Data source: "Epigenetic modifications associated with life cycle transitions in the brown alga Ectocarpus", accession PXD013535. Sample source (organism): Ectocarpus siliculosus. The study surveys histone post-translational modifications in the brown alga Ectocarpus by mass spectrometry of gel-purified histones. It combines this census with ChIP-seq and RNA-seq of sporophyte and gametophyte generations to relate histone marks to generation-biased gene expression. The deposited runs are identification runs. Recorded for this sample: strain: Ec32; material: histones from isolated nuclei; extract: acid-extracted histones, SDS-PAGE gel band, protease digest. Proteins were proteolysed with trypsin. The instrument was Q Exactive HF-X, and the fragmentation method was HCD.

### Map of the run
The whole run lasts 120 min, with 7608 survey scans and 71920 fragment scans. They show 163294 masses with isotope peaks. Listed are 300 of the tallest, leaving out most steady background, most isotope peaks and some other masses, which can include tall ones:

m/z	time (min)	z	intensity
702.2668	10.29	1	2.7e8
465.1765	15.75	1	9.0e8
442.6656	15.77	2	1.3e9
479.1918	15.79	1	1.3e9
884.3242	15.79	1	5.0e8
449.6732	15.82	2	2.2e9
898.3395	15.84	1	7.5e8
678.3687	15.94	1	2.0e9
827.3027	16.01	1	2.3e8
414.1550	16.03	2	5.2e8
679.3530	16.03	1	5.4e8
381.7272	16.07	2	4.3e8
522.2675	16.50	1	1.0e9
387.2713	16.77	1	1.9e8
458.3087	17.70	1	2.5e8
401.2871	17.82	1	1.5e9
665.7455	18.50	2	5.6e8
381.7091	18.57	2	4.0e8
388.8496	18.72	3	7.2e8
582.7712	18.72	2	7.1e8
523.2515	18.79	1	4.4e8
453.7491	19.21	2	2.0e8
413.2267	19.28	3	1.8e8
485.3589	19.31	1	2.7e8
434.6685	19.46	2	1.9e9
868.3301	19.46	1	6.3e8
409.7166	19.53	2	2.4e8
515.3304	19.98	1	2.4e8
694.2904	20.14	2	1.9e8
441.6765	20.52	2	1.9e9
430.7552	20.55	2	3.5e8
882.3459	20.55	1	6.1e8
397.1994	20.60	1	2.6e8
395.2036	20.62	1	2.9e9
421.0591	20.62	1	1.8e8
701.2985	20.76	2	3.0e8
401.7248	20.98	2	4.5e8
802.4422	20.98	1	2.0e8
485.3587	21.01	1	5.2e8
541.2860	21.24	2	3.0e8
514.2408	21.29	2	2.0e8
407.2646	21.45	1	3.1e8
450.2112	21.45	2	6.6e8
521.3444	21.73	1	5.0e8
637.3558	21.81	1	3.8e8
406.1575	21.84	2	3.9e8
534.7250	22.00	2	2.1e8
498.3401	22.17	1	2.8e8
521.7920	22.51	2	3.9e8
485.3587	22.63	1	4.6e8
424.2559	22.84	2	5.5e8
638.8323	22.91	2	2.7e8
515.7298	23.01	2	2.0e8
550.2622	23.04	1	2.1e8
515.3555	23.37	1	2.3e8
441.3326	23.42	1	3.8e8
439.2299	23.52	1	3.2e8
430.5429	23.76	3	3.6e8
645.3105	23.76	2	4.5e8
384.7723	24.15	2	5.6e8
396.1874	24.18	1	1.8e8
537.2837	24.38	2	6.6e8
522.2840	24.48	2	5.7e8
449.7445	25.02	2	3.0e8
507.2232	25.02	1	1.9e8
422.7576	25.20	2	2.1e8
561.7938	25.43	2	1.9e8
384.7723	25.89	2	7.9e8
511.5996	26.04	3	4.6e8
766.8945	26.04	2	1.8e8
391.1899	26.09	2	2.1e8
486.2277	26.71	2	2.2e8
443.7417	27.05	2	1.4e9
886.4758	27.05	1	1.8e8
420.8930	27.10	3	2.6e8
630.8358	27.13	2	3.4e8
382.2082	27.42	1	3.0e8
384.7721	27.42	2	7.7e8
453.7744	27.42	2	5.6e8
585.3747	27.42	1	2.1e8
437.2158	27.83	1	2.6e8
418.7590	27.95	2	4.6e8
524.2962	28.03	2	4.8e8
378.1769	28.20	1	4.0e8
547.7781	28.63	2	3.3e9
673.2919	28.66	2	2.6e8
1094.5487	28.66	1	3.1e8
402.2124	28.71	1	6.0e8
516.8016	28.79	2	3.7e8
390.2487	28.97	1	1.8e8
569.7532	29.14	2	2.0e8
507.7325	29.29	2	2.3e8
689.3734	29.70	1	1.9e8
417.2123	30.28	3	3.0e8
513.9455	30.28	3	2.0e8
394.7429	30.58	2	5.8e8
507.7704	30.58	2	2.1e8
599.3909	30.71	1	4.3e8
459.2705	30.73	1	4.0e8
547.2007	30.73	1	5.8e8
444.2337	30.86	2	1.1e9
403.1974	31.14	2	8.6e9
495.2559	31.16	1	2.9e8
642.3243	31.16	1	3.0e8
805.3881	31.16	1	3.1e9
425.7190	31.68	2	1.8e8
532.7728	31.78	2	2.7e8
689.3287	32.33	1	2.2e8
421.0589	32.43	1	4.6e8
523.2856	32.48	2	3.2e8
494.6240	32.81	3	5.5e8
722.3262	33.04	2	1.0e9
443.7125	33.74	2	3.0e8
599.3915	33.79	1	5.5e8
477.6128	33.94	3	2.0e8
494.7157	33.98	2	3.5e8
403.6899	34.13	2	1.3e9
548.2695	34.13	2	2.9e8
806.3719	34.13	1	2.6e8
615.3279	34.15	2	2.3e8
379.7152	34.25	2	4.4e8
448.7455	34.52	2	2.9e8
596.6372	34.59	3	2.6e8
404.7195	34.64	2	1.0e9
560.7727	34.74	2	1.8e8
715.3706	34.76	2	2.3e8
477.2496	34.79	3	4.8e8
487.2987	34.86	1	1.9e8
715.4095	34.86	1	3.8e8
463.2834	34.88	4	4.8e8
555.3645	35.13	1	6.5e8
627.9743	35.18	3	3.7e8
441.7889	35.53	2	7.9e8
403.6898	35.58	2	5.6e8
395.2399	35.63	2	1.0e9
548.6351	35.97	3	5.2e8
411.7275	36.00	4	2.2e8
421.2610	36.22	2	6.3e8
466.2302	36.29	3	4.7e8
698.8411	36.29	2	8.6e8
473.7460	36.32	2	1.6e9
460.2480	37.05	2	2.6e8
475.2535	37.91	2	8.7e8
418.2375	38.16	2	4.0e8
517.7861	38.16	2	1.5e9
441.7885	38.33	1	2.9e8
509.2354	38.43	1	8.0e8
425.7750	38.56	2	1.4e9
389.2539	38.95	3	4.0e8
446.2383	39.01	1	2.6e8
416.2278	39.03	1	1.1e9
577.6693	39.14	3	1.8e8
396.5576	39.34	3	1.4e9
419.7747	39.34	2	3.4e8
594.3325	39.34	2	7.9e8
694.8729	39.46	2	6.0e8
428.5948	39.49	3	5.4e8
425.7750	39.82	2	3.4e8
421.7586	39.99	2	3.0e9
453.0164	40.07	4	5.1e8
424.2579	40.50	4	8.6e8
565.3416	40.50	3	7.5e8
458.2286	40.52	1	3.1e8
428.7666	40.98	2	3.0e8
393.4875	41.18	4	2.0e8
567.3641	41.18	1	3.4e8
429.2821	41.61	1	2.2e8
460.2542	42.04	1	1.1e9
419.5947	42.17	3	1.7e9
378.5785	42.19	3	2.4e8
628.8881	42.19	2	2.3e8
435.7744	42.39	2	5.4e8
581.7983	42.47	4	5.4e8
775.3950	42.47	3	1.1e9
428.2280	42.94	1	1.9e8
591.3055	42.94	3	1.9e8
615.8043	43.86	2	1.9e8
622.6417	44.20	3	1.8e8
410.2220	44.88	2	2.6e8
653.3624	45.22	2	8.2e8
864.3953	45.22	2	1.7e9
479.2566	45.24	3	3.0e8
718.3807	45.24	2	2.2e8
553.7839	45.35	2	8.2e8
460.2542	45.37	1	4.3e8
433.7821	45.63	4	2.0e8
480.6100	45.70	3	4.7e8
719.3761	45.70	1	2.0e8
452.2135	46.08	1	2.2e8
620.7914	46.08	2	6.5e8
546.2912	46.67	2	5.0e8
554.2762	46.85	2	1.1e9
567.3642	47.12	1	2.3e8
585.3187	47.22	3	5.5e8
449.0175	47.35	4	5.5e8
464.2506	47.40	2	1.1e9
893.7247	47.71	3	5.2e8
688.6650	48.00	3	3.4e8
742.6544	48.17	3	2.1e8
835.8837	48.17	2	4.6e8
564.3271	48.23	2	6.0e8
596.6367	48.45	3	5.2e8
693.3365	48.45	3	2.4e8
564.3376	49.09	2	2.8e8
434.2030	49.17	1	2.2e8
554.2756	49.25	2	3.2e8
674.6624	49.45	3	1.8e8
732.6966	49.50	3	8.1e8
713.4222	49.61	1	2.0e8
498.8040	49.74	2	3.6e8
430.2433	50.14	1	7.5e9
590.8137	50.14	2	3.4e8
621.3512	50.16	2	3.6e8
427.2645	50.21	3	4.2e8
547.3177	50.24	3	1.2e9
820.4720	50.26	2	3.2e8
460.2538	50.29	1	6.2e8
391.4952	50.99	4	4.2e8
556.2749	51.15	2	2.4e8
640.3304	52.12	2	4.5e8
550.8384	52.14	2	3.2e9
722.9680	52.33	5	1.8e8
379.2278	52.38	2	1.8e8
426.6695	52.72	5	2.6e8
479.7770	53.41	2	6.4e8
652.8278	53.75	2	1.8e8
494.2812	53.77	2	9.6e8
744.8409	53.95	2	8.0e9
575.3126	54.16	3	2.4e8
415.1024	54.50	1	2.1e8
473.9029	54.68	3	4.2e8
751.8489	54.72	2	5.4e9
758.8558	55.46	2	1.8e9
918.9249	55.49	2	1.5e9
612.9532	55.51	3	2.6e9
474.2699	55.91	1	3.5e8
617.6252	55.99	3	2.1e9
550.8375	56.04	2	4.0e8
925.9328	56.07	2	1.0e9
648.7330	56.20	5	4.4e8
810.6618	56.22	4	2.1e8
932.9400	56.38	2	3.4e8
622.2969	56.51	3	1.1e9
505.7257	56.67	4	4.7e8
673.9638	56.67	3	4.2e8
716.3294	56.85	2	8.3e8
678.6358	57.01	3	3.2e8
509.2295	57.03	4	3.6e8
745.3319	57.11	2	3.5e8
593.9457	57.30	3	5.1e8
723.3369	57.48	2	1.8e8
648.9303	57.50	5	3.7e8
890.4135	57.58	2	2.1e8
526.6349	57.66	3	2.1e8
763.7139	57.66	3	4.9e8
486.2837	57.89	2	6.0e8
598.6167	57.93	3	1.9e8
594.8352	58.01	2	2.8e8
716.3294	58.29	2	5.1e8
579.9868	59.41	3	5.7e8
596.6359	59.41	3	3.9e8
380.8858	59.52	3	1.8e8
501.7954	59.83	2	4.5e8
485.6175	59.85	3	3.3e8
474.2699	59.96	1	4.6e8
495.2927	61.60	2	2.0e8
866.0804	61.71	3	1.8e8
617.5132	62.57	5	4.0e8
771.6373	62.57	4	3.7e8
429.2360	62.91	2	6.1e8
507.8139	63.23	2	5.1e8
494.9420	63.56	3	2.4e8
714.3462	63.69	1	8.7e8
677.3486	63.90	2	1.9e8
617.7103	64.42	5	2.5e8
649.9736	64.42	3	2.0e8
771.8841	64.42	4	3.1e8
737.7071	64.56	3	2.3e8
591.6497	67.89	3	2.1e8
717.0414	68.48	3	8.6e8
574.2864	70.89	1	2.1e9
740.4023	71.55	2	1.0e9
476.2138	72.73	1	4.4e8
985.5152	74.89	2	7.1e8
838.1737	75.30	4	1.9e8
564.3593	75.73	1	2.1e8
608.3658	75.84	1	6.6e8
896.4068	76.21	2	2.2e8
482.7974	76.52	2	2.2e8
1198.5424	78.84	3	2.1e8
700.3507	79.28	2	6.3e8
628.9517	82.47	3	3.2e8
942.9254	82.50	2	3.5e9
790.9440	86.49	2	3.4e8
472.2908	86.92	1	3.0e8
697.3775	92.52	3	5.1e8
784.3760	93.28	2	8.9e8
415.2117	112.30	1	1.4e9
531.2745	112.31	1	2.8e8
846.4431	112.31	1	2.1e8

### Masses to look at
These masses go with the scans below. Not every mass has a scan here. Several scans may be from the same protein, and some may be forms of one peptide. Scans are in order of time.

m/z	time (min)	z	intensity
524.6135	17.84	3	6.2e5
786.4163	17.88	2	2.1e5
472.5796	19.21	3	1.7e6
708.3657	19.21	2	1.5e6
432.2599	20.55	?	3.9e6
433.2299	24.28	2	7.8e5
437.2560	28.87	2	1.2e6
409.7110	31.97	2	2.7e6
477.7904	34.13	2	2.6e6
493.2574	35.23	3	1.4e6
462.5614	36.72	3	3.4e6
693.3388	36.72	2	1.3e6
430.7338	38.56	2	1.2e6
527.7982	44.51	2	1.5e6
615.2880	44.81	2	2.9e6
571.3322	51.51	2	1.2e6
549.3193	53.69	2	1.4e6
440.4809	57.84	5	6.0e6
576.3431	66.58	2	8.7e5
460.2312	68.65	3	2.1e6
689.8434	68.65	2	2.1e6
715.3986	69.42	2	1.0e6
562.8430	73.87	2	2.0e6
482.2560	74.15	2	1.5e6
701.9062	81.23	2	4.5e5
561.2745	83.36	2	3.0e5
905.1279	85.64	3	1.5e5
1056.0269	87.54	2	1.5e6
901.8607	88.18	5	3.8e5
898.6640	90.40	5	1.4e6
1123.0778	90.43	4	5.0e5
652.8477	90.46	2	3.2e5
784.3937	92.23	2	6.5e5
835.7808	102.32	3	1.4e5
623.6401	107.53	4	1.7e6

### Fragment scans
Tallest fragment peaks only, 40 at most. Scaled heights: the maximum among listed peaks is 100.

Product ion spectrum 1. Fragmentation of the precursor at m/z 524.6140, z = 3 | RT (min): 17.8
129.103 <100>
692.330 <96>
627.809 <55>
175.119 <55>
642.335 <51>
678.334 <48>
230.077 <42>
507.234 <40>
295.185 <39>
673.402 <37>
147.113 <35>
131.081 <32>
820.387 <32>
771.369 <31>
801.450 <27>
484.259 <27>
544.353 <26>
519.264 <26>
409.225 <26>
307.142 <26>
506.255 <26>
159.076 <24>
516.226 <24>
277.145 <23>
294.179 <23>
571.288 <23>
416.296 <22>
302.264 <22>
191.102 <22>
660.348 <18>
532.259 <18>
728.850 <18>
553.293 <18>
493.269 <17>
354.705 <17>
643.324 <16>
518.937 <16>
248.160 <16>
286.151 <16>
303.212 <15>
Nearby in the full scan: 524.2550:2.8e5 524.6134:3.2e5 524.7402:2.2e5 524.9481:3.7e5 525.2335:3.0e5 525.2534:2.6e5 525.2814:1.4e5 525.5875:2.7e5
Explained peaks: 175.119 -> y1, 642.335 -> b6, 673.402 -> y5, 771.369 -> b7, 801.450 -> y6, 484.259 -> b4, 544.353 -> y4, 277.145 -> b5-H2O++, 571.288 -> b5, 416.296 -> y3, 553.293 -> b5-H2O, 518.937 -> parent-NH3+++, 286.151 -> b5++, 303.212 -> y2
Putative peptide: RAQQSAEQEQIKR
Match confidence: confident
Runners-up: none in contention
From: Uncharacterized protein (Esi_0256_0031, D7FTS0)

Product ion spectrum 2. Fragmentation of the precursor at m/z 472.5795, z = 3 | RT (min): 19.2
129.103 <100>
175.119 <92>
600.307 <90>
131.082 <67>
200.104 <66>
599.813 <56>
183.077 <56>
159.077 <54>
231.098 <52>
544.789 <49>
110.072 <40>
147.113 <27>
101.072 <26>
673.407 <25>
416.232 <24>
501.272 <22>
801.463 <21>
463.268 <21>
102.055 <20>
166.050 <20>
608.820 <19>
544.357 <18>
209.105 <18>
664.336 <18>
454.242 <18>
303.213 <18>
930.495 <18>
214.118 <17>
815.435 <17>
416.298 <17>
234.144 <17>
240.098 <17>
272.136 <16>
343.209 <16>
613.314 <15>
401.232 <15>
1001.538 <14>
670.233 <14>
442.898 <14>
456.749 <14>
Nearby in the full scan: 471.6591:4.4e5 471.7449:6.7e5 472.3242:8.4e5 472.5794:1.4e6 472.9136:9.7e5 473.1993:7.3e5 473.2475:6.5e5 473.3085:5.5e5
Against scan 1, this peptide measures about 156.10 Da lighter. Shared peaks include that scan's y1, y2, y3, y4, y5 and y6.
Explained peaks: 175.119 -> y1, 600.307 -> y10-NH3++, 131.082 -> int(SA-CO), 200.104 -> b2, 599.813 -> y10-H2O++, 183.077 -> b2-NH3, 159.077 -> int(SA), 544.789 -> y9++, 101.072 -> imm Q, 673.407 -> y5, 501.272 -> y8++, 801.463 -> y6, 102.055 -> imm E, 608.820 -> y10++, 544.357 -> y4, 664.336 -> y11-NH3++, 303.213 -> y2, 930.495 -> y7, 416.298 -> y3, 401.232 -> y6++, 1001.538 -> y8, 456.749 -> y7-H2O++
Putative peptide: AQQSAEQEQIKR
Match confidence: confident
Runners-up: none in contention
From: Uncharacterized protein (Esi_0256_0031, D7FTS0)

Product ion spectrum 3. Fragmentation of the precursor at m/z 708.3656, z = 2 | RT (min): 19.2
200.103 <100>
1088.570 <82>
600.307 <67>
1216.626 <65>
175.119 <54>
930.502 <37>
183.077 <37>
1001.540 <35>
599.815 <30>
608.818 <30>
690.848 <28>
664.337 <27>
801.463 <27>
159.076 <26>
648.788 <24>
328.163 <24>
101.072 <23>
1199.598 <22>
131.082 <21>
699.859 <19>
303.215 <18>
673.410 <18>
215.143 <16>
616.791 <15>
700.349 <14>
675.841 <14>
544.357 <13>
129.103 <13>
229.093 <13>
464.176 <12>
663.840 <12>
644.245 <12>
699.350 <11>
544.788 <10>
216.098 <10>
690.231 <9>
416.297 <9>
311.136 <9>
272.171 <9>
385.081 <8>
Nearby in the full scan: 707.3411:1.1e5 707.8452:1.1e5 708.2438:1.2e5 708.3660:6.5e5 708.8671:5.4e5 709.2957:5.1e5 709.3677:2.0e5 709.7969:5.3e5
Same neutral mass as scan 2, at another charge and at about the same time. Recurring here: that scan's y2, y3, y4, y6, y7, y8, y9++ and y10++.
Explained peaks: 200.103 -> b2, 1088.570 -> y9, 600.307 -> y10-NH3++, 1216.626 -> y10, 175.119 -> y1, 930.502 -> y7, 183.077 -> b2-NH3, 1001.540 -> y8, 599.815 -> y10-H2O++, 608.818 -> y10++, 664.337 -> y11-NH3++, 801.463 -> y6, 159.076 -> int(SA), 328.163 -> b3, 101.072 -> imm Q, 1199.598 -> y10-NH3, 131.082 -> int(SA-CO), 699.859 -> parent-NH3++, 303.215 -> y2, 544.357 -> y4, 663.840 -> y11-H2O++, 544.788 -> y9++, 216.098 -> int(QS), 416.297 -> y3, 311.136 -> b3-NH3
Putative peptide: AQQSAEQEQIKR
Match confidence: confident
Runners-up: none in contention
From: Uncharacterized protein (Esi_0256_0031, D7FTS0)

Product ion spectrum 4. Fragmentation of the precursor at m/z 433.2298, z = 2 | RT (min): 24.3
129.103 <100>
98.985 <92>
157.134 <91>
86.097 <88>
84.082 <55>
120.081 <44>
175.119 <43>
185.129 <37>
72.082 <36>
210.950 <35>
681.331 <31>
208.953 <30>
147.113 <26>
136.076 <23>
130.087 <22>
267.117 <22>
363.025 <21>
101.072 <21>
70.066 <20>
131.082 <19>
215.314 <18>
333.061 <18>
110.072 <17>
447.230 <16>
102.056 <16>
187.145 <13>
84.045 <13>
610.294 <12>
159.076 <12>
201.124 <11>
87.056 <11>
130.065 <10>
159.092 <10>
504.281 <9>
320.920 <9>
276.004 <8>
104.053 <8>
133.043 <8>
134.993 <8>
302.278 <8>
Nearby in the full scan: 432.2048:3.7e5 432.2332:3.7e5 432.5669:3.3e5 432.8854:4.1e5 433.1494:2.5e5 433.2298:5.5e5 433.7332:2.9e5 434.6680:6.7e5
Explained peaks: 157.134 -> a2, 86.097 -> imm L/I, 175.119 -> y1, 185.129 -> b2, 681.331 -> y6, 136.076 -> imm Y, 447.230 -> y4, 610.294 -> y5, 87.056 -> imm N
Putative peptide: AIAYGNTR
Match confidence: fairly confident
Runners-up: none in contention
From: Uncharacterized protein (Esi_0256_0031, D7FTS0)

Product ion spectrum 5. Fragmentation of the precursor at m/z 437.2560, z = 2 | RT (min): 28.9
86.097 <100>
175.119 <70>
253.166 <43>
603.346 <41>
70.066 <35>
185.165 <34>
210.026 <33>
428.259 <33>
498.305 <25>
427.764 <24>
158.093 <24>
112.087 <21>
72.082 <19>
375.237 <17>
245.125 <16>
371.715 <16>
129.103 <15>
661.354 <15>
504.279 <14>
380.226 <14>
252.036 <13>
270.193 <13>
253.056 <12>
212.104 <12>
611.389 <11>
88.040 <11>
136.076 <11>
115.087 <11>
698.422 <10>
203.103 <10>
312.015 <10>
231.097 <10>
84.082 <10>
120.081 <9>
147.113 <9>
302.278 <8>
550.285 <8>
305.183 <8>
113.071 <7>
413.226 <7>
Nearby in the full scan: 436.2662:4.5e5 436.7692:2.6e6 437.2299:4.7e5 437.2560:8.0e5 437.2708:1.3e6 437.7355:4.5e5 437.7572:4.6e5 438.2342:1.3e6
Explained peaks: 86.097 -> imm L/I, 185.165 -> a2, 72.082 -> imm V, 371.715 -> y8-H2O++, 129.103 -> y1-H2O, 661.354 -> y7, 88.040 -> imm D, 84.082 -> imm K-NH3, 147.113 -> y1, 305.183 -> y3
Putative peptide: LVDAAVGTK
Match confidence: tentative
Runners-up: none in contention
From: T-complex protein 1 subunit gamma (CCT3, D8LU47), if the peptide is right

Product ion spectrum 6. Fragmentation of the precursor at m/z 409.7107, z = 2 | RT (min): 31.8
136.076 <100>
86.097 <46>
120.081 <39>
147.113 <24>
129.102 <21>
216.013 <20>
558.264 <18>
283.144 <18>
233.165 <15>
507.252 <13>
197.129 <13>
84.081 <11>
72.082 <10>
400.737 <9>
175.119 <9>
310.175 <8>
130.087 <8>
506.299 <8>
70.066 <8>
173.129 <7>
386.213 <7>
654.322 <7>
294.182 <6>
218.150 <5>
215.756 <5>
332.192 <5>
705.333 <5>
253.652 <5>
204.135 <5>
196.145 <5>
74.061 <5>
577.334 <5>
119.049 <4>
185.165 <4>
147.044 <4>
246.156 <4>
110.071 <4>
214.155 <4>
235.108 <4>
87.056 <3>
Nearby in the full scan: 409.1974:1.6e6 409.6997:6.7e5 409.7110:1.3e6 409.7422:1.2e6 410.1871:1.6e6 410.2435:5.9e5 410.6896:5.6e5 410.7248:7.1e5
Explained peaks: 86.097 -> imm L/I, 120.081 -> imm F, 558.264 -> y5, 233.165 -> a2, 175.119 -> y1, 70.066 -> imm P, 386.213 -> y3, 705.333 -> y6, 87.056 -> imm N
Putative peptide: LFGDNPR
Match confidence: leaning
Runners-up: none in contention
From: Uncharacterized protein (Esi_0256_0031, D7FTS0), if the peptide is right

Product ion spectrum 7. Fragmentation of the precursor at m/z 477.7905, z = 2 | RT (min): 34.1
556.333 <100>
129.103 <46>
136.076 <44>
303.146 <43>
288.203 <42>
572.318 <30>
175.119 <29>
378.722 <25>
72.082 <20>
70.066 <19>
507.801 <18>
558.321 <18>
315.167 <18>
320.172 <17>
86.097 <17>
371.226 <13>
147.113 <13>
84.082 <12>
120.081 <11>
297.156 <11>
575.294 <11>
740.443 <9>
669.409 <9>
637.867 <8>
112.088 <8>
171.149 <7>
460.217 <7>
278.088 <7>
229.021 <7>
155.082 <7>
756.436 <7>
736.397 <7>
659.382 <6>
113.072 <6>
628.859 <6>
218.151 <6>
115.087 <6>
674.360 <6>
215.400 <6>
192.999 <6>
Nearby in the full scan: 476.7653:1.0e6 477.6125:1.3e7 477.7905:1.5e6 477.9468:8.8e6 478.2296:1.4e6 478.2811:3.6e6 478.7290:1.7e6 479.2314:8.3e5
Explained peaks: 175.119 -> y1, 378.722 -> y7++, 72.082 -> imm V, 70.066 -> imm P, 112.088 -> imm R-NH3, 171.149 -> a2, 756.436 -> y7, 659.382 -> y6
Putative peptide: VVPGVVTQR
Match confidence: fairly confident
Runners-up: none in contention
From: Rieske (2Fe-2S) region (Esi_0298_0013, D7FVR5)

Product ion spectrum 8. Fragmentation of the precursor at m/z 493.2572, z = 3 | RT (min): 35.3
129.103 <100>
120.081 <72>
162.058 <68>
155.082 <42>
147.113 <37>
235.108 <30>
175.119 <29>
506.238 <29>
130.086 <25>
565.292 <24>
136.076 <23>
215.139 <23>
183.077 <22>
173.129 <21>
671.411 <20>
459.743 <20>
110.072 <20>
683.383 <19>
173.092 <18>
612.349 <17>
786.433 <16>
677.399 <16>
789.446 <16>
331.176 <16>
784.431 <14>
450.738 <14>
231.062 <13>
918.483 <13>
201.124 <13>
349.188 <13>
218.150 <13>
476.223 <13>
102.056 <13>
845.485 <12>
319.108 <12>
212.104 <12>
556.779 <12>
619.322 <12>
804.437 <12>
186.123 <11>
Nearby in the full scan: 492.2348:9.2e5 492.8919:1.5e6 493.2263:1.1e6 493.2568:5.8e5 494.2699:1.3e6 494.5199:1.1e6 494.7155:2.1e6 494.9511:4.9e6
Explained peaks: 129.103 -> y1-H2O, 147.113 -> y1, 130.086 -> y1-NH3, 215.139 -> a2, 459.743 -> y9++, 789.446 -> y8, 450.738 -> y9-H2O++, 918.483 -> y9, 201.124 -> y2-NH3, 218.150 -> y2, 102.056 -> imm E
Putative peptide: LEGM(+15.99)IEAGKLDSAK
Match confidence: fairly confident
Runners-up: none in contention
From: Uncharacterized protein (Esi_0256_0031, D7FTS0)

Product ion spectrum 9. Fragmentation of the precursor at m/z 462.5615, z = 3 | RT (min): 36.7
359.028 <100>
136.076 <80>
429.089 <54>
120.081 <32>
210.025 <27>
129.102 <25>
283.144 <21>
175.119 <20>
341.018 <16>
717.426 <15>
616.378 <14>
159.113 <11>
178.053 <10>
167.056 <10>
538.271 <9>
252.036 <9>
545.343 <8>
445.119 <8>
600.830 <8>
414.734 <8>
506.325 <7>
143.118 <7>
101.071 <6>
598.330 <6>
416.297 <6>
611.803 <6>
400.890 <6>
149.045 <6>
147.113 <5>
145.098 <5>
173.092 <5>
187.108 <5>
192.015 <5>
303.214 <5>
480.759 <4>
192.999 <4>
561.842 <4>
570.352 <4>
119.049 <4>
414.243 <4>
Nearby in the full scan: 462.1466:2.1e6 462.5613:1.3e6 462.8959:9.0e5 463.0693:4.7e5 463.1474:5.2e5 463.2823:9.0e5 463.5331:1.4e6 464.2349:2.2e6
Explained peaks: 136.076 -> imm Y, 120.081 -> imm F, 283.144 -> a2, 175.119 -> y1, 717.426 -> y6, 616.378 -> y5, 538.271 -> y9++, 545.343 -> y4, 414.734 -> y7-NH3++, 101.071 -> imm Q, 416.297 -> y3, 611.803 -> y10++, 303.214 -> y2, 480.759 -> y8++, 414.243 -> y7-H2O++
Putative peptide: YFDDQTAEIKR
Match confidence: confident
Runners-up: none in contention
From: Uncharacterized protein (Esi_0256_0031, D7FTS0)

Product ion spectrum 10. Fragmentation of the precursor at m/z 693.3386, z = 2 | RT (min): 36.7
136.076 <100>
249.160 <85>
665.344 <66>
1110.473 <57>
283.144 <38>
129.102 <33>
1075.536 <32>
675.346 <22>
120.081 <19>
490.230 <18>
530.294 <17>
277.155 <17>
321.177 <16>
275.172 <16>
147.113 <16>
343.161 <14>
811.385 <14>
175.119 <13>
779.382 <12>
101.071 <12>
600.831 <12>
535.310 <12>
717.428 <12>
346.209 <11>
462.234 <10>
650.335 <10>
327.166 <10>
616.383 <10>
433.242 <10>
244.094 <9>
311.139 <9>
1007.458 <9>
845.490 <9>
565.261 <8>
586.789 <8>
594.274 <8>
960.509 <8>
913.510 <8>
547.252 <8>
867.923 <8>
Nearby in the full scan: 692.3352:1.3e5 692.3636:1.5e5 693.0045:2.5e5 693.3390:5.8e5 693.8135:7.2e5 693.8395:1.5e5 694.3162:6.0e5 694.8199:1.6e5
Same neutral mass as scan 9, at another charge and at about the same time. Recurring here: scan 9's y1, y5 and y6.
Explained peaks: 136.076 -> imm Y, 283.144 -> a2, 1075.536 -> y9, 120.081 -> imm F, 175.119 -> y1, 101.071 -> imm Q, 717.428 -> y6, 616.383 -> y5, 311.139 -> b2, 845.490 -> y7, 960.509 -> y8
Putative peptide: YFDDQTAEIKR
Match confidence: confident
Runners-up: none in contention
From: Uncharacterized protein (Esi_0256_0031, D7FTS0)

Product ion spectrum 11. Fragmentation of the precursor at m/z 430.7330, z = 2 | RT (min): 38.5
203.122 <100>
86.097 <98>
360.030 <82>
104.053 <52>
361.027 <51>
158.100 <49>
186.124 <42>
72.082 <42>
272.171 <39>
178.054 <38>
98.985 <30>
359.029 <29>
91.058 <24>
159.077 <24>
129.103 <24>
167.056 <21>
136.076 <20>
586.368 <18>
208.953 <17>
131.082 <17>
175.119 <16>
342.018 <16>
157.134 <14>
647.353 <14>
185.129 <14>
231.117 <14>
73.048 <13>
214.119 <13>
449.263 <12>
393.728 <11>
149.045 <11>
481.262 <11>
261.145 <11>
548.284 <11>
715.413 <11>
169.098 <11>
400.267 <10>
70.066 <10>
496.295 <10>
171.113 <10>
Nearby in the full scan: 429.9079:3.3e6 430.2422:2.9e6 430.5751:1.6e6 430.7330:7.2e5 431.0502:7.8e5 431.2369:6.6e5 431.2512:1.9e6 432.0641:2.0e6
Explained peaks: 186.124 -> a2, 72.082 -> imm V, 272.171 -> y2, 175.119 -> y1, 647.353 -> y5, 214.119 -> b2, 548.284 -> y4, 70.066 -> imm P
Putative peptide: NVVFEPR
Match confidence: tentative
Runners-up: none in contention
From: T-complex protein 1 subunit gamma (CCT3, D8LU47), if the peptide is right

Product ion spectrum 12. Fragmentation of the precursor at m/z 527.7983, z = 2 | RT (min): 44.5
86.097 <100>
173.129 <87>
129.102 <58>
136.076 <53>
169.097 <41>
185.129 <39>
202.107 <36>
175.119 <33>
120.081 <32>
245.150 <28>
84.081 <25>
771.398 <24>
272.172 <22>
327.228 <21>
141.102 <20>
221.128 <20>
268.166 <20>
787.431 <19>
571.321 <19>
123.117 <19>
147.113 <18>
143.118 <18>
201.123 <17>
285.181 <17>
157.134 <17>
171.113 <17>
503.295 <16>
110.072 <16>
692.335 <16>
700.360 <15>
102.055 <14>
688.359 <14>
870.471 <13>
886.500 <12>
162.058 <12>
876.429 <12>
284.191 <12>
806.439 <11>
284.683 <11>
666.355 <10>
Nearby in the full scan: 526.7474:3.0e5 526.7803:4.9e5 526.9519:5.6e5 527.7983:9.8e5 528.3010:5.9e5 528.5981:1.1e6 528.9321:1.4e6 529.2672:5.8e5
Explained peaks: 86.097 -> imm L/I, 185.129 -> b2, 175.119 -> y1, 771.398 -> y7, 272.172 -> y2, 571.321 -> y5, 157.134 -> a2, 700.360 -> y6, 102.055 -> imm E, 870.471 -> y8
Putative peptide: IAVAEGIEPR
Match confidence: confident
Runners-up: none in contention
From: FKBP-type peptidyl-prolyl cis-trans isomerase (Esi_0048_0110, D7G2Q9)

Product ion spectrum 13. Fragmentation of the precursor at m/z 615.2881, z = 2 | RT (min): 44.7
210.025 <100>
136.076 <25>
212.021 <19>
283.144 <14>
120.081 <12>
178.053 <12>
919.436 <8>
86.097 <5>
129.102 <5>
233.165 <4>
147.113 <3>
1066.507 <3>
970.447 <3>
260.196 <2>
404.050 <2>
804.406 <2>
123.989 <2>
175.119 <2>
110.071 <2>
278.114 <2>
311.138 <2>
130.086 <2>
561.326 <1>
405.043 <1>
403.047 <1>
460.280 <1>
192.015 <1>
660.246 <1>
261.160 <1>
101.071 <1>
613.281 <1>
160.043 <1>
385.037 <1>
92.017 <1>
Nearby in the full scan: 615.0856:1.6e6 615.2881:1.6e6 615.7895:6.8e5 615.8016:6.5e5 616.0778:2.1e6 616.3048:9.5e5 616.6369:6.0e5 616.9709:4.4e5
Relative to scan 10, this peptide measures about 156.10 Da lighter. Shared peaks include scan 10's b2. Moved by the same mass: scan 10's y5 to 460.280 (y4 here), y6 to 561.326 (y5 here), y8 to 804.406 (y7 here), y9 to 919.436 (y8 here).
Explained peaks: 136.076 -> imm Y, 283.144 -> a2, 120.081 -> imm F, 919.436 -> y8, 86.097 -> imm L/I, 129.102 -> y1-H2O, 147.113 -> y1, 1066.507 -> y9, 260.196 -> y2, 804.406 -> y7, 311.138 -> b2, 130.086 -> y1-NH3, 561.326 -> y5, 460.280 -> y4, 101.071 -> imm Q
Putative peptide: YFDDQTAEIK
Match confidence: confident
Runners-up: none in contention
From: Uncharacterized protein (Esi_0256_0031, D7FTS0)

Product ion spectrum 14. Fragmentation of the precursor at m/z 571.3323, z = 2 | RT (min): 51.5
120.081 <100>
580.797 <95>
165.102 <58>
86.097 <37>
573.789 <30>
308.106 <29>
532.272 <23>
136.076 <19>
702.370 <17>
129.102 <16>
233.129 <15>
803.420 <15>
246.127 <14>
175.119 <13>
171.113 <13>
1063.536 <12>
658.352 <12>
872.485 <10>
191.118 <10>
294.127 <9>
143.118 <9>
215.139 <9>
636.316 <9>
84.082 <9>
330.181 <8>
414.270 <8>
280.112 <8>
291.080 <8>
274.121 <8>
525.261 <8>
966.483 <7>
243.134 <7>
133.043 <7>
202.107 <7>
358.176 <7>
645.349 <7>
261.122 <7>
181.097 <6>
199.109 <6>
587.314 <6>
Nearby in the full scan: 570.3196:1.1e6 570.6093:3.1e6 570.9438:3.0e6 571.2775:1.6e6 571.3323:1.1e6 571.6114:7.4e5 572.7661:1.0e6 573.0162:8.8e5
Explained peaks: 86.097 -> imm L/I, 175.119 -> y1, 171.113 -> b2, 658.352 -> y6, 872.485 -> y8, 143.118 -> a2, 587.314 -> y5
Putative peptide: AVVTLAESVPR
Match confidence: fairly confident
Runners-up: none in contention
From: Similar to oral cancer overexpressed 1 (Esi_0006_0022, D8LQC5)

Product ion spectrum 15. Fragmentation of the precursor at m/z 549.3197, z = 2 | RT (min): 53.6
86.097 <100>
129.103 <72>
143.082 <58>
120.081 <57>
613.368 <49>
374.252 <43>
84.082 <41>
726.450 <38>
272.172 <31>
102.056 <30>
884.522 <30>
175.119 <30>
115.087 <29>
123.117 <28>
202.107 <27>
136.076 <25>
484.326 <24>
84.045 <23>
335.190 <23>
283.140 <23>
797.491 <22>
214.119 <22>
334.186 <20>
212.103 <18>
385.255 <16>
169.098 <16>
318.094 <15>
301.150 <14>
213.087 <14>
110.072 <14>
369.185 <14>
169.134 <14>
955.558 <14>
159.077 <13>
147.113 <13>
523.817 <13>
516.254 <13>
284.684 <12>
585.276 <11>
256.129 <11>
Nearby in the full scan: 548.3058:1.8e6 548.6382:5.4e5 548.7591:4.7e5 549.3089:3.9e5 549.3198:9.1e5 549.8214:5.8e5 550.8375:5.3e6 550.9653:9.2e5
Explained peaks: 86.097 -> imm L/I, 143.082 -> b2, 613.368 -> y5, 726.450 -> y6, 272.172 -> y2, 102.056 -> imm E, 884.522 -> y8, 175.119 -> y1, 115.087 -> a2, 484.326 -> y4, 84.045 -> imm E-H2O, 283.140 -> b4-H2O, 797.491 -> y7, 214.119 -> b3, 385.255 -> y3, 301.150 -> b4, 955.558 -> y9, 159.077 -> int(AS)
Putative peptide: AAASALEVIPR
Match confidence: confident
Runners-up: none in contention
From: T-complex protein 1 subunit gamma (CCT3, D8LU47)

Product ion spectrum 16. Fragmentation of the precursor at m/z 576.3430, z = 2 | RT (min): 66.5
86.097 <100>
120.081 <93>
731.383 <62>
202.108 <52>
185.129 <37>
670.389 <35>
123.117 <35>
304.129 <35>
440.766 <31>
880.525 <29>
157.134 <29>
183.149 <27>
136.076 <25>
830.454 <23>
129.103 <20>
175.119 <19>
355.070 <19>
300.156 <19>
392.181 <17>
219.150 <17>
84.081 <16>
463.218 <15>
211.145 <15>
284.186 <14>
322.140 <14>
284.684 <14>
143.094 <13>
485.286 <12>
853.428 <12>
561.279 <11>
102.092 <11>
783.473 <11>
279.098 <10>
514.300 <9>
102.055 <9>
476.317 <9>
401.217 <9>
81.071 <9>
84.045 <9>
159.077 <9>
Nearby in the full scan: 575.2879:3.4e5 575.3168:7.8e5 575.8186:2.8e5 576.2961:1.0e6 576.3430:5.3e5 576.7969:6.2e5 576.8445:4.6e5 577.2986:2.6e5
Explained peaks: 86.097 -> imm L/I, 670.389 -> y6, 440.766 -> y8++, 880.525 -> y8, 175.119 -> y1, 783.473 -> y7, 514.300 -> y4, 102.055 -> imm E, 401.217 -> y3, 84.045 -> imm E-H2O, 159.077 -> b2
Putative peptide: TGLPLGVLPER
Match confidence: confident
Runners-up: none in contention
From: Protein LTV1 homolog (Esi_0036_0088, D8LLC8)

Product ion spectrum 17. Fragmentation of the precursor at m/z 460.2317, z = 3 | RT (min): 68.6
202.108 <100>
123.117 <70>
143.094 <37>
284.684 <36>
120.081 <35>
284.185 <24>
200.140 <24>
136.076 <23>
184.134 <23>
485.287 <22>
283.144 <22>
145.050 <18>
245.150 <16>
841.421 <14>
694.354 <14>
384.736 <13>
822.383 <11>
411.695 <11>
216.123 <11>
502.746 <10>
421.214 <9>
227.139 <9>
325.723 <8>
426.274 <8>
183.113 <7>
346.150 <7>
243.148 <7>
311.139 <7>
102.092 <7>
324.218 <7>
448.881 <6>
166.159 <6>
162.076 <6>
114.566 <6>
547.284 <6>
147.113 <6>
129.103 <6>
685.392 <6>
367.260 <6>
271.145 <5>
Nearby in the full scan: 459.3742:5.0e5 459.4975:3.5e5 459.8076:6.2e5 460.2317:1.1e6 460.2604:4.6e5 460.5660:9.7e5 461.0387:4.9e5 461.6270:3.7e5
Explained peaks: 120.081 -> imm F, 200.140 -> a2, 136.076 -> imm Y, 841.421 -> y6, 694.354 -> y5, 502.746 -> y7++, 421.214 -> y6++, 547.284 -> y4, 147.113 -> y1, 129.103 -> y1-H2O
Putative peptide: NLFYFFDREK
Match confidence: confident
Runners-up: none in contention
From: Uncharacterized protein (Esi_0023_0084, D8LIW7)

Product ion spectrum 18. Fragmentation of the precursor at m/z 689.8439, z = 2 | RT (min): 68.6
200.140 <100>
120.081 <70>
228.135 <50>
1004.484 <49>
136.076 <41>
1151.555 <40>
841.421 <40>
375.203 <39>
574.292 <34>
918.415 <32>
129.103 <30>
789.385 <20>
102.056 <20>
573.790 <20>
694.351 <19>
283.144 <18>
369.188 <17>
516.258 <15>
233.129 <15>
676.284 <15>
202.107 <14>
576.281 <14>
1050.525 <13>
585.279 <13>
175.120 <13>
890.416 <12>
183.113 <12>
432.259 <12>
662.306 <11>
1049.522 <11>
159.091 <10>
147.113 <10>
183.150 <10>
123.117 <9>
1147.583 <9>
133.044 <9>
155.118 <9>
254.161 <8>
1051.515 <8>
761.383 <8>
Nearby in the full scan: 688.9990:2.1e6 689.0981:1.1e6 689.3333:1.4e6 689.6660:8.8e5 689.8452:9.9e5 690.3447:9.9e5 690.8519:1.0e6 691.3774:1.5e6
The same neutral mass as scan 17, in a different charge state and at about the same time. Shared peaks include that scan's y1, y5 and y6.
Explained peaks: 200.140 -> a2, 120.081 -> imm F, 228.135 -> b2, 1004.484 -> y7, 136.076 -> imm Y, 1151.555 -> y8, 841.421 -> y6, 375.203 -> b3, 129.103 -> y1-H2O, 102.056 -> imm E, 694.351 -> y5, 576.281 -> y8++, 432.259 -> y3, 147.113 -> y1
Putative peptide: NLFYFFDREK
Match confidence: confident
Runners-up: none in contention
From: Uncharacterized protein (Esi_0023_0084, D8LIW7)

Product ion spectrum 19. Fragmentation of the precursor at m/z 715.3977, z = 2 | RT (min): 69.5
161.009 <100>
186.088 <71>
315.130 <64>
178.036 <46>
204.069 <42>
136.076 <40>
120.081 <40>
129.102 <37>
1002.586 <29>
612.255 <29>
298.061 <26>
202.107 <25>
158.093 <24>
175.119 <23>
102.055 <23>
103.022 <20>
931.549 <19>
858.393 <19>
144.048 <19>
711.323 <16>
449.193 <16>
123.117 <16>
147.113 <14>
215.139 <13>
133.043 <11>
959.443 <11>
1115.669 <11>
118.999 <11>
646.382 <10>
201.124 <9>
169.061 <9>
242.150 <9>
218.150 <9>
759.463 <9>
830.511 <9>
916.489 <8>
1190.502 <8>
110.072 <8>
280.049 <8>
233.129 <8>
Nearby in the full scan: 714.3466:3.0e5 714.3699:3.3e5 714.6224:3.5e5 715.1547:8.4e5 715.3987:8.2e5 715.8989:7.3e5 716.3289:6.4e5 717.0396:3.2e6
Explained peaks: 186.088 -> b2, 315.130 -> b3, 129.102 -> y1-H2O, 1002.586 -> y10, 158.093 -> a2, 102.055 -> imm E, 931.549 -> y9, 147.113 -> y1, 1115.669 -> y11, 646.382 -> y6, 201.124 -> y2-NH3, 169.061 -> b2-NH3, 218.150 -> y2, 759.463 -> y7
Putative peptide: NAEIATALTEVVAK
Match confidence: confident
Runners-up: none in contention
From: Uncharacterized protein (Esi_0256_0031, D7FTS0)

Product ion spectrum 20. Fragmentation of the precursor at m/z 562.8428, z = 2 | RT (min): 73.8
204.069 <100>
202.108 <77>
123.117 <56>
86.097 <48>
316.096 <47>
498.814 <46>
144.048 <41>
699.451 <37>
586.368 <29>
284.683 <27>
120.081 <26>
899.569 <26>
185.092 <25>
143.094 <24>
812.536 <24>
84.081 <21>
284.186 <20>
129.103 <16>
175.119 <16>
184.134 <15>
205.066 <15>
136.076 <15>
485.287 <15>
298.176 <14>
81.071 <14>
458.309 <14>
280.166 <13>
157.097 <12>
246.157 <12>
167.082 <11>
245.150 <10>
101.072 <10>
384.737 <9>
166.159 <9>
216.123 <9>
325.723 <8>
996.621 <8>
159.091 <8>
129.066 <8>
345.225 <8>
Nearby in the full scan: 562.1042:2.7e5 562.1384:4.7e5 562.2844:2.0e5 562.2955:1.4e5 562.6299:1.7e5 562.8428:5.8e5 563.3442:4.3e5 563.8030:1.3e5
Explained peaks: 86.097 -> imm L/I, 498.814 -> y9++, 699.451 -> y6, 586.368 -> y5, 899.569 -> y8, 812.536 -> y7, 175.119 -> y1, 298.176 -> int(PSL), 458.309 -> y4, 280.166 -> int(PSL-H2O), 246.157 -> y2, 101.072 -> a2, 996.621 -> y9, 129.066 -> b2, 345.225 -> y3
Putative peptide: GAPSLLQLVAR
Match confidence: confident
Runners-up: none in contention
From: Rieske (2Fe-2S) region (Esi_0298_0013, D7FVR5)

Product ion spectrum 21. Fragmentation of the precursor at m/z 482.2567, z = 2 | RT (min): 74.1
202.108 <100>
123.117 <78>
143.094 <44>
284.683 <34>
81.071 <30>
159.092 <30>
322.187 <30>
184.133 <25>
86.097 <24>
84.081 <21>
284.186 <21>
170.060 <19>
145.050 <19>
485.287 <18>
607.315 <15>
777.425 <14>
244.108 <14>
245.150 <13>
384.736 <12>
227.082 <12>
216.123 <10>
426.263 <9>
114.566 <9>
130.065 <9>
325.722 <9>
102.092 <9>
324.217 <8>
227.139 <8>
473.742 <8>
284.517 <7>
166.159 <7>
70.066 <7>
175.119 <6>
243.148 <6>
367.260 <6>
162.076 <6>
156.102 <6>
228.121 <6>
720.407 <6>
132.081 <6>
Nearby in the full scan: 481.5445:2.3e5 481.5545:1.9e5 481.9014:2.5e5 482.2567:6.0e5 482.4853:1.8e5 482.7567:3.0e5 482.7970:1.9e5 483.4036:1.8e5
Explained peaks: 159.092 -> imm W, 322.187 -> y2, 86.097 -> imm L/I, 607.315 -> y5, 777.425 -> y7, 244.108 -> b2, 473.742 -> parent-NH3++, 175.119 -> y1, 720.407 -> y6
Putative peptide: WGIGIDFR
Match confidence: confident
Runners-up: none in contention
From: Uncharacterized protein (Esi_0023_0084, D8LIW7)

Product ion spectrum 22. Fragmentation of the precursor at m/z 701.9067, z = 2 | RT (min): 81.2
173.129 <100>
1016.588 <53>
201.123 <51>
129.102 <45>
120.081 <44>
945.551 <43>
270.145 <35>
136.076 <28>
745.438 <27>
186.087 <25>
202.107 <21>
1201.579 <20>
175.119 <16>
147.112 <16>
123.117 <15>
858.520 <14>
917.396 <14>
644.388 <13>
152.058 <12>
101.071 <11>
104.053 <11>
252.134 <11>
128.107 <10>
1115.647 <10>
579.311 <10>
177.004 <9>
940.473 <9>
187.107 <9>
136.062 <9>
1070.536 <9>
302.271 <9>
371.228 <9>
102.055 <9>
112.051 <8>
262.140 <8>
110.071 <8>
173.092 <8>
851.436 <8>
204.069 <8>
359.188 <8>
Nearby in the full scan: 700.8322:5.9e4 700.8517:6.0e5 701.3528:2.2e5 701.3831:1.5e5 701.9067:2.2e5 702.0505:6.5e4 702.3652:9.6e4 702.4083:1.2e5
Explained peaks: 1016.588 -> y9, 945.551 -> y8, 270.145 -> b3-H2O, 745.438 -> y6, 175.119 -> y1, 858.520 -> y7, 644.388 -> y5, 1115.647 -> y10, 187.107 -> b2, 371.228 -> int(VASL)
Putative peptide: VSTVASLTWAVLR
Match confidence: confident
Runners-up: none in contention
From: Rieske (2Fe-2S) region (Esi_0298_0013, D7FVR5)

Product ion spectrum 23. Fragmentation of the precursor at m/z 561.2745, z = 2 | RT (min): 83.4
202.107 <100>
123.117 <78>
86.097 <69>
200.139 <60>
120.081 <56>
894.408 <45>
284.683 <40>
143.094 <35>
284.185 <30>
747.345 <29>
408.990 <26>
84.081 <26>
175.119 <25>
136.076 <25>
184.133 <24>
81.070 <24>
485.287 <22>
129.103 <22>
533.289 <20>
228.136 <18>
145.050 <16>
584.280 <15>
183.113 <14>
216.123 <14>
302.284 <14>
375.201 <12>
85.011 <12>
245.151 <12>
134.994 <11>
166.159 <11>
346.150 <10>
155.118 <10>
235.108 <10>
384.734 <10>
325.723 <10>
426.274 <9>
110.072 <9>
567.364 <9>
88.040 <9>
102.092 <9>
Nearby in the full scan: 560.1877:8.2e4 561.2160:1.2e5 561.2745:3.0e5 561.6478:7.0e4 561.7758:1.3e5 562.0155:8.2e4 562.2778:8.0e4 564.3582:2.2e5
Relative to scan 18, the neutral mass is about 257.14 Da lighter. Recurring here: scan 18's b2 and b3. Moved by the same mass: scan 18's y3 to 175.119 (y1 here), y6 to 584.280 (y4 here), y7 to 747.345 (y5 here), y8 to 894.408 (y6 here).
Explained peaks: 86.097 -> imm L/I, 200.139 -> a2, 120.081 -> imm F, 894.408 -> y6, 747.345 -> y5, 175.119 -> y1, 136.076 -> imm Y, 228.136 -> b2, 584.280 -> y4, 375.201 -> b3, 88.040 -> imm D
Putative peptide: NLFYFFDR
Match confidence: fairly confident
Runners-up: none in contention
From: Uncharacterized protein (Esi_0023_0084, D8LIW7)

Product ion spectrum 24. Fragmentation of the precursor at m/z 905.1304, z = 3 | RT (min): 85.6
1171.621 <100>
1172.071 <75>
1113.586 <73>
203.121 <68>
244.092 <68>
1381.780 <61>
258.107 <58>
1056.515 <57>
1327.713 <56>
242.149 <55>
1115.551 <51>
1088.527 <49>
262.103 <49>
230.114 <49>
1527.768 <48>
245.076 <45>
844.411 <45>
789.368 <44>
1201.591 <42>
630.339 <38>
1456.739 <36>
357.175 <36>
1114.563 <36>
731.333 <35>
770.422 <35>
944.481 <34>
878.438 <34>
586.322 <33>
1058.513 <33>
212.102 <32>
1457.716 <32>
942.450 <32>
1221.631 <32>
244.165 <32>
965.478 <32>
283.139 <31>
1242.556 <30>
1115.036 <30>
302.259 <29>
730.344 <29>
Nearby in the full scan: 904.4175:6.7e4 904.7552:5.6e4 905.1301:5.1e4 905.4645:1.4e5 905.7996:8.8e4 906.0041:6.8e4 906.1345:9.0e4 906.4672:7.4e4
Explained peaks: 1113.586 -> y10, 1327.713 -> y12, 1527.768 -> y14, 1456.739 -> y13, 1058.513 -> y20++, 965.478 -> y18++, 1115.036 -> y21++
Putative peptide: ALQTALDACDALAETIDVDNGPQLKK
Match confidence: tentative
Runners-up: none in contention
From: T-complex protein 1 subunit gamma (CCT3, D8LU47), if the peptide is right

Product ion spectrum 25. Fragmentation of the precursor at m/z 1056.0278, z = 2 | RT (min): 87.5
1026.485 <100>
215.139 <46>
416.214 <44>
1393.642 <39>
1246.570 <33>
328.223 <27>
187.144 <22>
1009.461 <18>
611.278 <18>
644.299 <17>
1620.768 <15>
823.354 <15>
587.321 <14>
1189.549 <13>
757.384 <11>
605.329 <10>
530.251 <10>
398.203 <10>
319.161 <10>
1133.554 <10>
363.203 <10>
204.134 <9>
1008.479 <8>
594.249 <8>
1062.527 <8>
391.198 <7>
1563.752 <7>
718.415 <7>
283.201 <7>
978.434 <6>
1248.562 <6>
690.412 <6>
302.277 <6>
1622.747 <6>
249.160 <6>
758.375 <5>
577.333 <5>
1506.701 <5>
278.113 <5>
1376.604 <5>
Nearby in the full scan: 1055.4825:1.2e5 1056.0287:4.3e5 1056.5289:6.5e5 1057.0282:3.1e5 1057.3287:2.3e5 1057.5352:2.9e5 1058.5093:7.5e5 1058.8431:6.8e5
Explained peaks: none
Putative peptide: no confident match

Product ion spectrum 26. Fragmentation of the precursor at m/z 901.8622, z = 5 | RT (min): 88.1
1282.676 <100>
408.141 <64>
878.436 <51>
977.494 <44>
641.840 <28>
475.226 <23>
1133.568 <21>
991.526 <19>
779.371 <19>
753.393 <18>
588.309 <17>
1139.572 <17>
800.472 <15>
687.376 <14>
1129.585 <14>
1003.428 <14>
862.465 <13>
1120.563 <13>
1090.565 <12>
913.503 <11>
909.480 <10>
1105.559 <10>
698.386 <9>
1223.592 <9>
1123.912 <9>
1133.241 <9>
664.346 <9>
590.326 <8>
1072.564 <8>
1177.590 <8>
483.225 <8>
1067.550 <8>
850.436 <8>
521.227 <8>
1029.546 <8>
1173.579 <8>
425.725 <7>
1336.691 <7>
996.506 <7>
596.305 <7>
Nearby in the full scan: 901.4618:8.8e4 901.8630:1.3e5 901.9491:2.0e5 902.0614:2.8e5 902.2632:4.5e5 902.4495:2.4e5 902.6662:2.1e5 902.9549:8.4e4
Explained peaks: 878.436 -> b8, 977.494 -> y8, 991.526 -> b9, 779.371 -> b7, 862.465 -> y7, 1120.563 -> b10, 1090.565 -> y9, 913.503 -> y8-CH4SO, 1105.559 -> b30+++, 664.346 -> b6, 1072.564 -> y9-H2O, 1177.590 -> b11, 1067.550 -> b29+++
Putative peptide: LGEHNIDVLEGNEQFINAAK(+14.02)IITHPNFNGNTLDNDIM(+15.99)LIK
Match confidence: fairly confident
Runners-up: none in contention
From: Trypsin (P00761, Sus scrofa), a common contaminant

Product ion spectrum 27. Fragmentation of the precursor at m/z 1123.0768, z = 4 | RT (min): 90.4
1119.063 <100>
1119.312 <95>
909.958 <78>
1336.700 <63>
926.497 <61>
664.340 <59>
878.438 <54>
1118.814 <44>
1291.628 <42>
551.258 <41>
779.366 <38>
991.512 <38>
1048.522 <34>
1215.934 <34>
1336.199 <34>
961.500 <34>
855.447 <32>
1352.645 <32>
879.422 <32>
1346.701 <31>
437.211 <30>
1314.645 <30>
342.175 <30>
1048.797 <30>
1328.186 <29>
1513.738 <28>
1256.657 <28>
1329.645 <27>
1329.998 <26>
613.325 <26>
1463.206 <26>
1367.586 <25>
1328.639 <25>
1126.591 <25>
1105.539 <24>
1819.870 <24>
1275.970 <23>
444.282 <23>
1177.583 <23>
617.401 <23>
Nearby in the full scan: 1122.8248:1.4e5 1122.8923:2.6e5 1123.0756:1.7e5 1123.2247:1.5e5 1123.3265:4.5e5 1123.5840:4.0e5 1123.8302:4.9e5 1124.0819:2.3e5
Compared with scan 26, this peptide measures about 16.00 Da lighter. The peaks in common include that scan's b6, b7, b8, b9, b11 and b30+++. Moved by the same mass: that scan's y8 to 961.500.
Explained peaks: 1119.063 -> parent-NH3++++ isotope, 1119.312 -> parent-NH3++++ 2nd isotope, 909.958 -> y16++, 1336.700 -> b24++ isotope, 664.340 -> b6, 878.438 -> b8, 1118.814 -> parent-NH3++++, 1291.628 -> b12, 551.258 -> b5, 779.366 -> b7, 991.512 -> b9, 1048.522 -> b28+++, 1336.199 -> b24++, 961.500 -> y8, 1346.701 -> y12, 437.211 -> b4, 1105.539 -> b30+++, 1275.970 -> y34+++, 1177.583 -> b11, 617.401 -> y5
Putative peptide: LGEHNIDVLEGNEQFINAAK(+14.02)IITHPNFNGNTLDNDIMLIK
Match confidence: fairly confident
Runners-up: none in contention
From: Trypsin (P00761, Sus scrofa), a common contaminant

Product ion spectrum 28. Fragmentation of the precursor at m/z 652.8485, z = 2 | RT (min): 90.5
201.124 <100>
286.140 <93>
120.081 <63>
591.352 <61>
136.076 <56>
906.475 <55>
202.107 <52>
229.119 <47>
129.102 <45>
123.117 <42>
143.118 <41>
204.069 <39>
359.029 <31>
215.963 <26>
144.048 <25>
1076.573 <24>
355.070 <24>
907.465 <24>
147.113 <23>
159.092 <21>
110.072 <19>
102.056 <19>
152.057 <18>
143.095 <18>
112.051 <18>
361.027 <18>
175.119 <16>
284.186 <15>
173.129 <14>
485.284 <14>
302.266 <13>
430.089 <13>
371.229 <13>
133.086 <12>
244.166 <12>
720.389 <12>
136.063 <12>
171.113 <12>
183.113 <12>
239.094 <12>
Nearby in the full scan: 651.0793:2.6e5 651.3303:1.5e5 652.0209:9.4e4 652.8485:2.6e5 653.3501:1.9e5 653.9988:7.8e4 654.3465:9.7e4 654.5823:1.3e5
Explained peaks: 201.124 -> a2, 286.140 -> b3, 120.081 -> imm F, 591.352 -> y5, 906.475 -> y7, 229.119 -> b2, 129.102 -> y1-H2O, 143.118 -> int(LG-CO), 1076.573 -> y9, 147.113 -> y1, 159.092 -> imm W, 102.056 -> imm E, 720.389 -> y6, 171.113 -> int(LG)
Putative peptide: DLGIWEPFTVK
Match confidence: confident
Runners-up: none in contention
From: T-complex protein 1 subunit gamma (CCT3, D8LU47)

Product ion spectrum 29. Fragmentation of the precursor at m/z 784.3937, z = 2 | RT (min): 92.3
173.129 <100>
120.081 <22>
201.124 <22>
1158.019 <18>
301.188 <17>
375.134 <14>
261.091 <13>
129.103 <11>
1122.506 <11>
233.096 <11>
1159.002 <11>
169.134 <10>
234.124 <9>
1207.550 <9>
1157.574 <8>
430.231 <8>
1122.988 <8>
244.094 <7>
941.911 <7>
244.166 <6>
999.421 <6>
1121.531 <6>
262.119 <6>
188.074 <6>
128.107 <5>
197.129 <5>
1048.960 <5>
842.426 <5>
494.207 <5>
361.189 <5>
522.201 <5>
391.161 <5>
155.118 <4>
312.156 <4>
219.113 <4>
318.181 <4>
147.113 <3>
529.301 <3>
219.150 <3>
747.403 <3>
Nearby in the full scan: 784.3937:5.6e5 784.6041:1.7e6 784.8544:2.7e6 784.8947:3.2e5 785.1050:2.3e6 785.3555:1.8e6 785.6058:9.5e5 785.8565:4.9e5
Explained peaks: 120.081 -> imm F, 129.103 -> y1-H2O, 1157.574 -> y9, 842.426 -> y6, 312.156 -> b3, 147.113 -> y1
Putative peptide: VDPVSEVFAQYWK
Match confidence: fairly confident
Runners-up: none in contention
From: Uncharacterized protein (Esi_0256_0031, D7FTS0)

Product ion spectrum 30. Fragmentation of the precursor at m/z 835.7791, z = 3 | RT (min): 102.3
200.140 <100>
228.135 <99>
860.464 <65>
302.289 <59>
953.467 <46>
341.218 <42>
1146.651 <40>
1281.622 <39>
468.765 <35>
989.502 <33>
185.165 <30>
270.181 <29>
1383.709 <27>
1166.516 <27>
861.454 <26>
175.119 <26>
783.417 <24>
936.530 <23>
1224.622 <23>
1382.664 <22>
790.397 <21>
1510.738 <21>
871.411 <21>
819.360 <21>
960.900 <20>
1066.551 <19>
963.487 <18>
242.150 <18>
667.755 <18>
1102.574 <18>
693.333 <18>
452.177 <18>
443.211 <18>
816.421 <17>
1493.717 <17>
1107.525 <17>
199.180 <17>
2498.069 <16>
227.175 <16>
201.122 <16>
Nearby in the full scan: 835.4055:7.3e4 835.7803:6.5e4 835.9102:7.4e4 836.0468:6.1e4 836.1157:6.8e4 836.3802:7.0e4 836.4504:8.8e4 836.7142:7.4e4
Explained peaks: 200.140 -> a2, 228.135 -> b2, 953.467 -> y8, 341.218 -> b3, 1281.622 -> y12, 783.417 -> b7, 1224.622 -> y11, 1382.664 -> y13, 790.397 -> y7, 1510.738 -> y14, 1066.551 -> y9, 242.150 -> int(GLA), 443.211 -> int(IVDD), 1493.717 -> y14-NH3
Putative peptide: NIIIVDDLVQTGGTLYEC(+57.02)GLALK
Match confidence: fairly confident
Runners-up: none in contention
From: Phosphoribosyltransferase domain-containing protein (Esi_0420_0016, D7G0Z8)

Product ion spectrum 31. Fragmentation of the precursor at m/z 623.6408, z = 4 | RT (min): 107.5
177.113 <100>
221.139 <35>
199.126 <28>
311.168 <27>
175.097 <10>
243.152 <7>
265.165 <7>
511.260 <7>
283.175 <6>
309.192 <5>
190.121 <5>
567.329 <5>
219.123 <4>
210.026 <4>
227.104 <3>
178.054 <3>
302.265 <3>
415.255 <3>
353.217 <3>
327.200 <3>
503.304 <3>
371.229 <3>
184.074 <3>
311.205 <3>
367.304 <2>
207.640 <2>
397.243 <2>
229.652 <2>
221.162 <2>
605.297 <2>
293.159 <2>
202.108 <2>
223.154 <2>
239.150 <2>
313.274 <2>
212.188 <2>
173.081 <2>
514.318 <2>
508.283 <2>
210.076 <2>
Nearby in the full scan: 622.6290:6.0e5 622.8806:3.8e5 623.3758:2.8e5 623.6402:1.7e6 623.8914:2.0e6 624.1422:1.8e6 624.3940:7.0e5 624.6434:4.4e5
Explained peaks: none
Putative peptide: none found

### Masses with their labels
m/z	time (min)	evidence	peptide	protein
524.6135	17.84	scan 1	RAQQSAEQEQIKR	Uncharacterized protein (D7FTS0)
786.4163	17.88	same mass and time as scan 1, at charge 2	RAQQSAEQEQIKR	Uncharacterized protein (D7FTS0)
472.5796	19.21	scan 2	AQQSAEQEQIKR	Uncharacterized protein (D7FTS0)
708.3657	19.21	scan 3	AQQSAEQEQIKR	Uncharacterized protein (D7FTS0)
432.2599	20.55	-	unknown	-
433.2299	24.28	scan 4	AIAYGNTR	Uncharacterized protein (D7FTS0)
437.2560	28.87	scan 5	LVDAAVGTK (only a guess)	CCT3, if the peptide is right
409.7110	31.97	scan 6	LFGDNPR (uncertain)	Uncharacterized protein (D7FTS0), if the peptide is right
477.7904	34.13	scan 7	VVPGVVTQR	Rieske (2Fe-2S) region (D7FVR5)
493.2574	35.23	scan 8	LEGM(+15.99)IEAGKLDSAK	Uncharacterized protein (D7FTS0)
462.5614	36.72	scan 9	YFDDQTAEIKR	Uncharacterized protein (D7FTS0)
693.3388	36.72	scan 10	YFDDQTAEIKR	Uncharacterized protein (D7FTS0)
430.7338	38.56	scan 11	NVVFEPR (uncertain)	CCT3, if the peptide is right
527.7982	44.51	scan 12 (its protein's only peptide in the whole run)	IAVAEGIEPR	FKBP-type peptidyl-prolyl cis-trans isomerase (D7G2Q9) (rests on one peptide)
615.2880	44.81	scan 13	YFDDQTAEIK	Uncharacterized protein (D7FTS0)
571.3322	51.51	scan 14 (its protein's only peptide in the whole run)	AVVTLAESVPR	Similar to oral cancer overexpressed 1 (D8LQC5) (rests on one peptide)
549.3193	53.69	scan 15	AAASALEVIPR	CCT3
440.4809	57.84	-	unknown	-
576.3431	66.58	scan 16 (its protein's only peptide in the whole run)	TGLPLGVLPER	Protein LTV1 homolog (D8LLC8) (rests on one peptide)
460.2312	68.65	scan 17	NLFYFFDREK	Uncharacterized protein (D8LIW7)
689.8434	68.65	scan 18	NLFYFFDREK	Uncharacterized protein (D8LIW7)
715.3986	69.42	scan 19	NAEIATALTEVVAK	Uncharacterized protein (D7FTS0)
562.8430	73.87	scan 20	GAPSLLQLVAR	Rieske (2Fe-2S) region (D7FVR5)
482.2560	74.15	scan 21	WGIGIDFR	Uncharacterized protein (D8LIW7)
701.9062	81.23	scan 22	VSTVASLTWAVLR	Rieske (2Fe-2S) region (D7FVR5)
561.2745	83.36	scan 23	NLFYFFDR	Uncharacterized protein (D8LIW7)
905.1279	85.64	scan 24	ALQTALDACDALAETIDVDNGPQLKK (uncertain)	CCT3, if the peptide is right
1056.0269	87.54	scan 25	unknown	-
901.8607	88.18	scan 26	LGEHNIDVLEGNEQFINAAK(+14.02)IITHPNFNGNTLDNDIM(+15.99)LIK	Trypsin (P00761) of Sus scrofa, a contaminant
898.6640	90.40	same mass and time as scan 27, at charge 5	LGEHNIDVLEGNEQFINAAK(+14.02)IITHPNFNGNTLDNDIMLIK	Trypsin (P00761) of Sus scrofa, a contaminant
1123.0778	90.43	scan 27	LGEHNIDVLEGNEQFINAAK(+14.02)IITHPNFNGNTLDNDIMLIK	Trypsin (P00761) of Sus scrofa, a contaminant
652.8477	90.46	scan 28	DLGIWEPFTVK	CCT3
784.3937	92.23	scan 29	VDPVSEVFAQYWK	Uncharacterized protein (D7FTS0)
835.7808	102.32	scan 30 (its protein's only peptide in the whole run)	NIIIVDDLVQTGGTLYEC(+57.02)GLALK	Phosphoribosyltransferase domain-containing protein (D7G0Z8) (rests on one peptide)
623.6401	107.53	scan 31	unknown	-

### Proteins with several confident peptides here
- Scans 1, 2, 3, 4, 8, 9, 10, 13, 19 and 29: 8 peptides of Uncharacterized protein (Esi_0256_0031, D7FTS0). These scans cover residues 77-90, 139-161, 185-192, 229-242 and 270-282 of its 341 residues. Scan 6 may belong here too.
- Scans 7, 20 and 22: 3 peptides of Rieske (2Fe-2S) region (Esi_0298_0013, D7FVR5). These scans cover residues 146-154, 283-293 and 422-434 of its 495 residues.
- Scans 15 and 28: 2 peptides of T-complex protein 1 subunit gamma (CCT3, D8LU47). These scans cover residues 437-447 and 490-500 of its 531 residues. Scans 5, 11 and 24 may belong here too.
- Scans 17, 18, 21 and 23: 3 peptides of Uncharacterized protein (Esi_0023_0084, D8LIW7). These scans cover residues 28-35 and 42-51 of its 143 residues.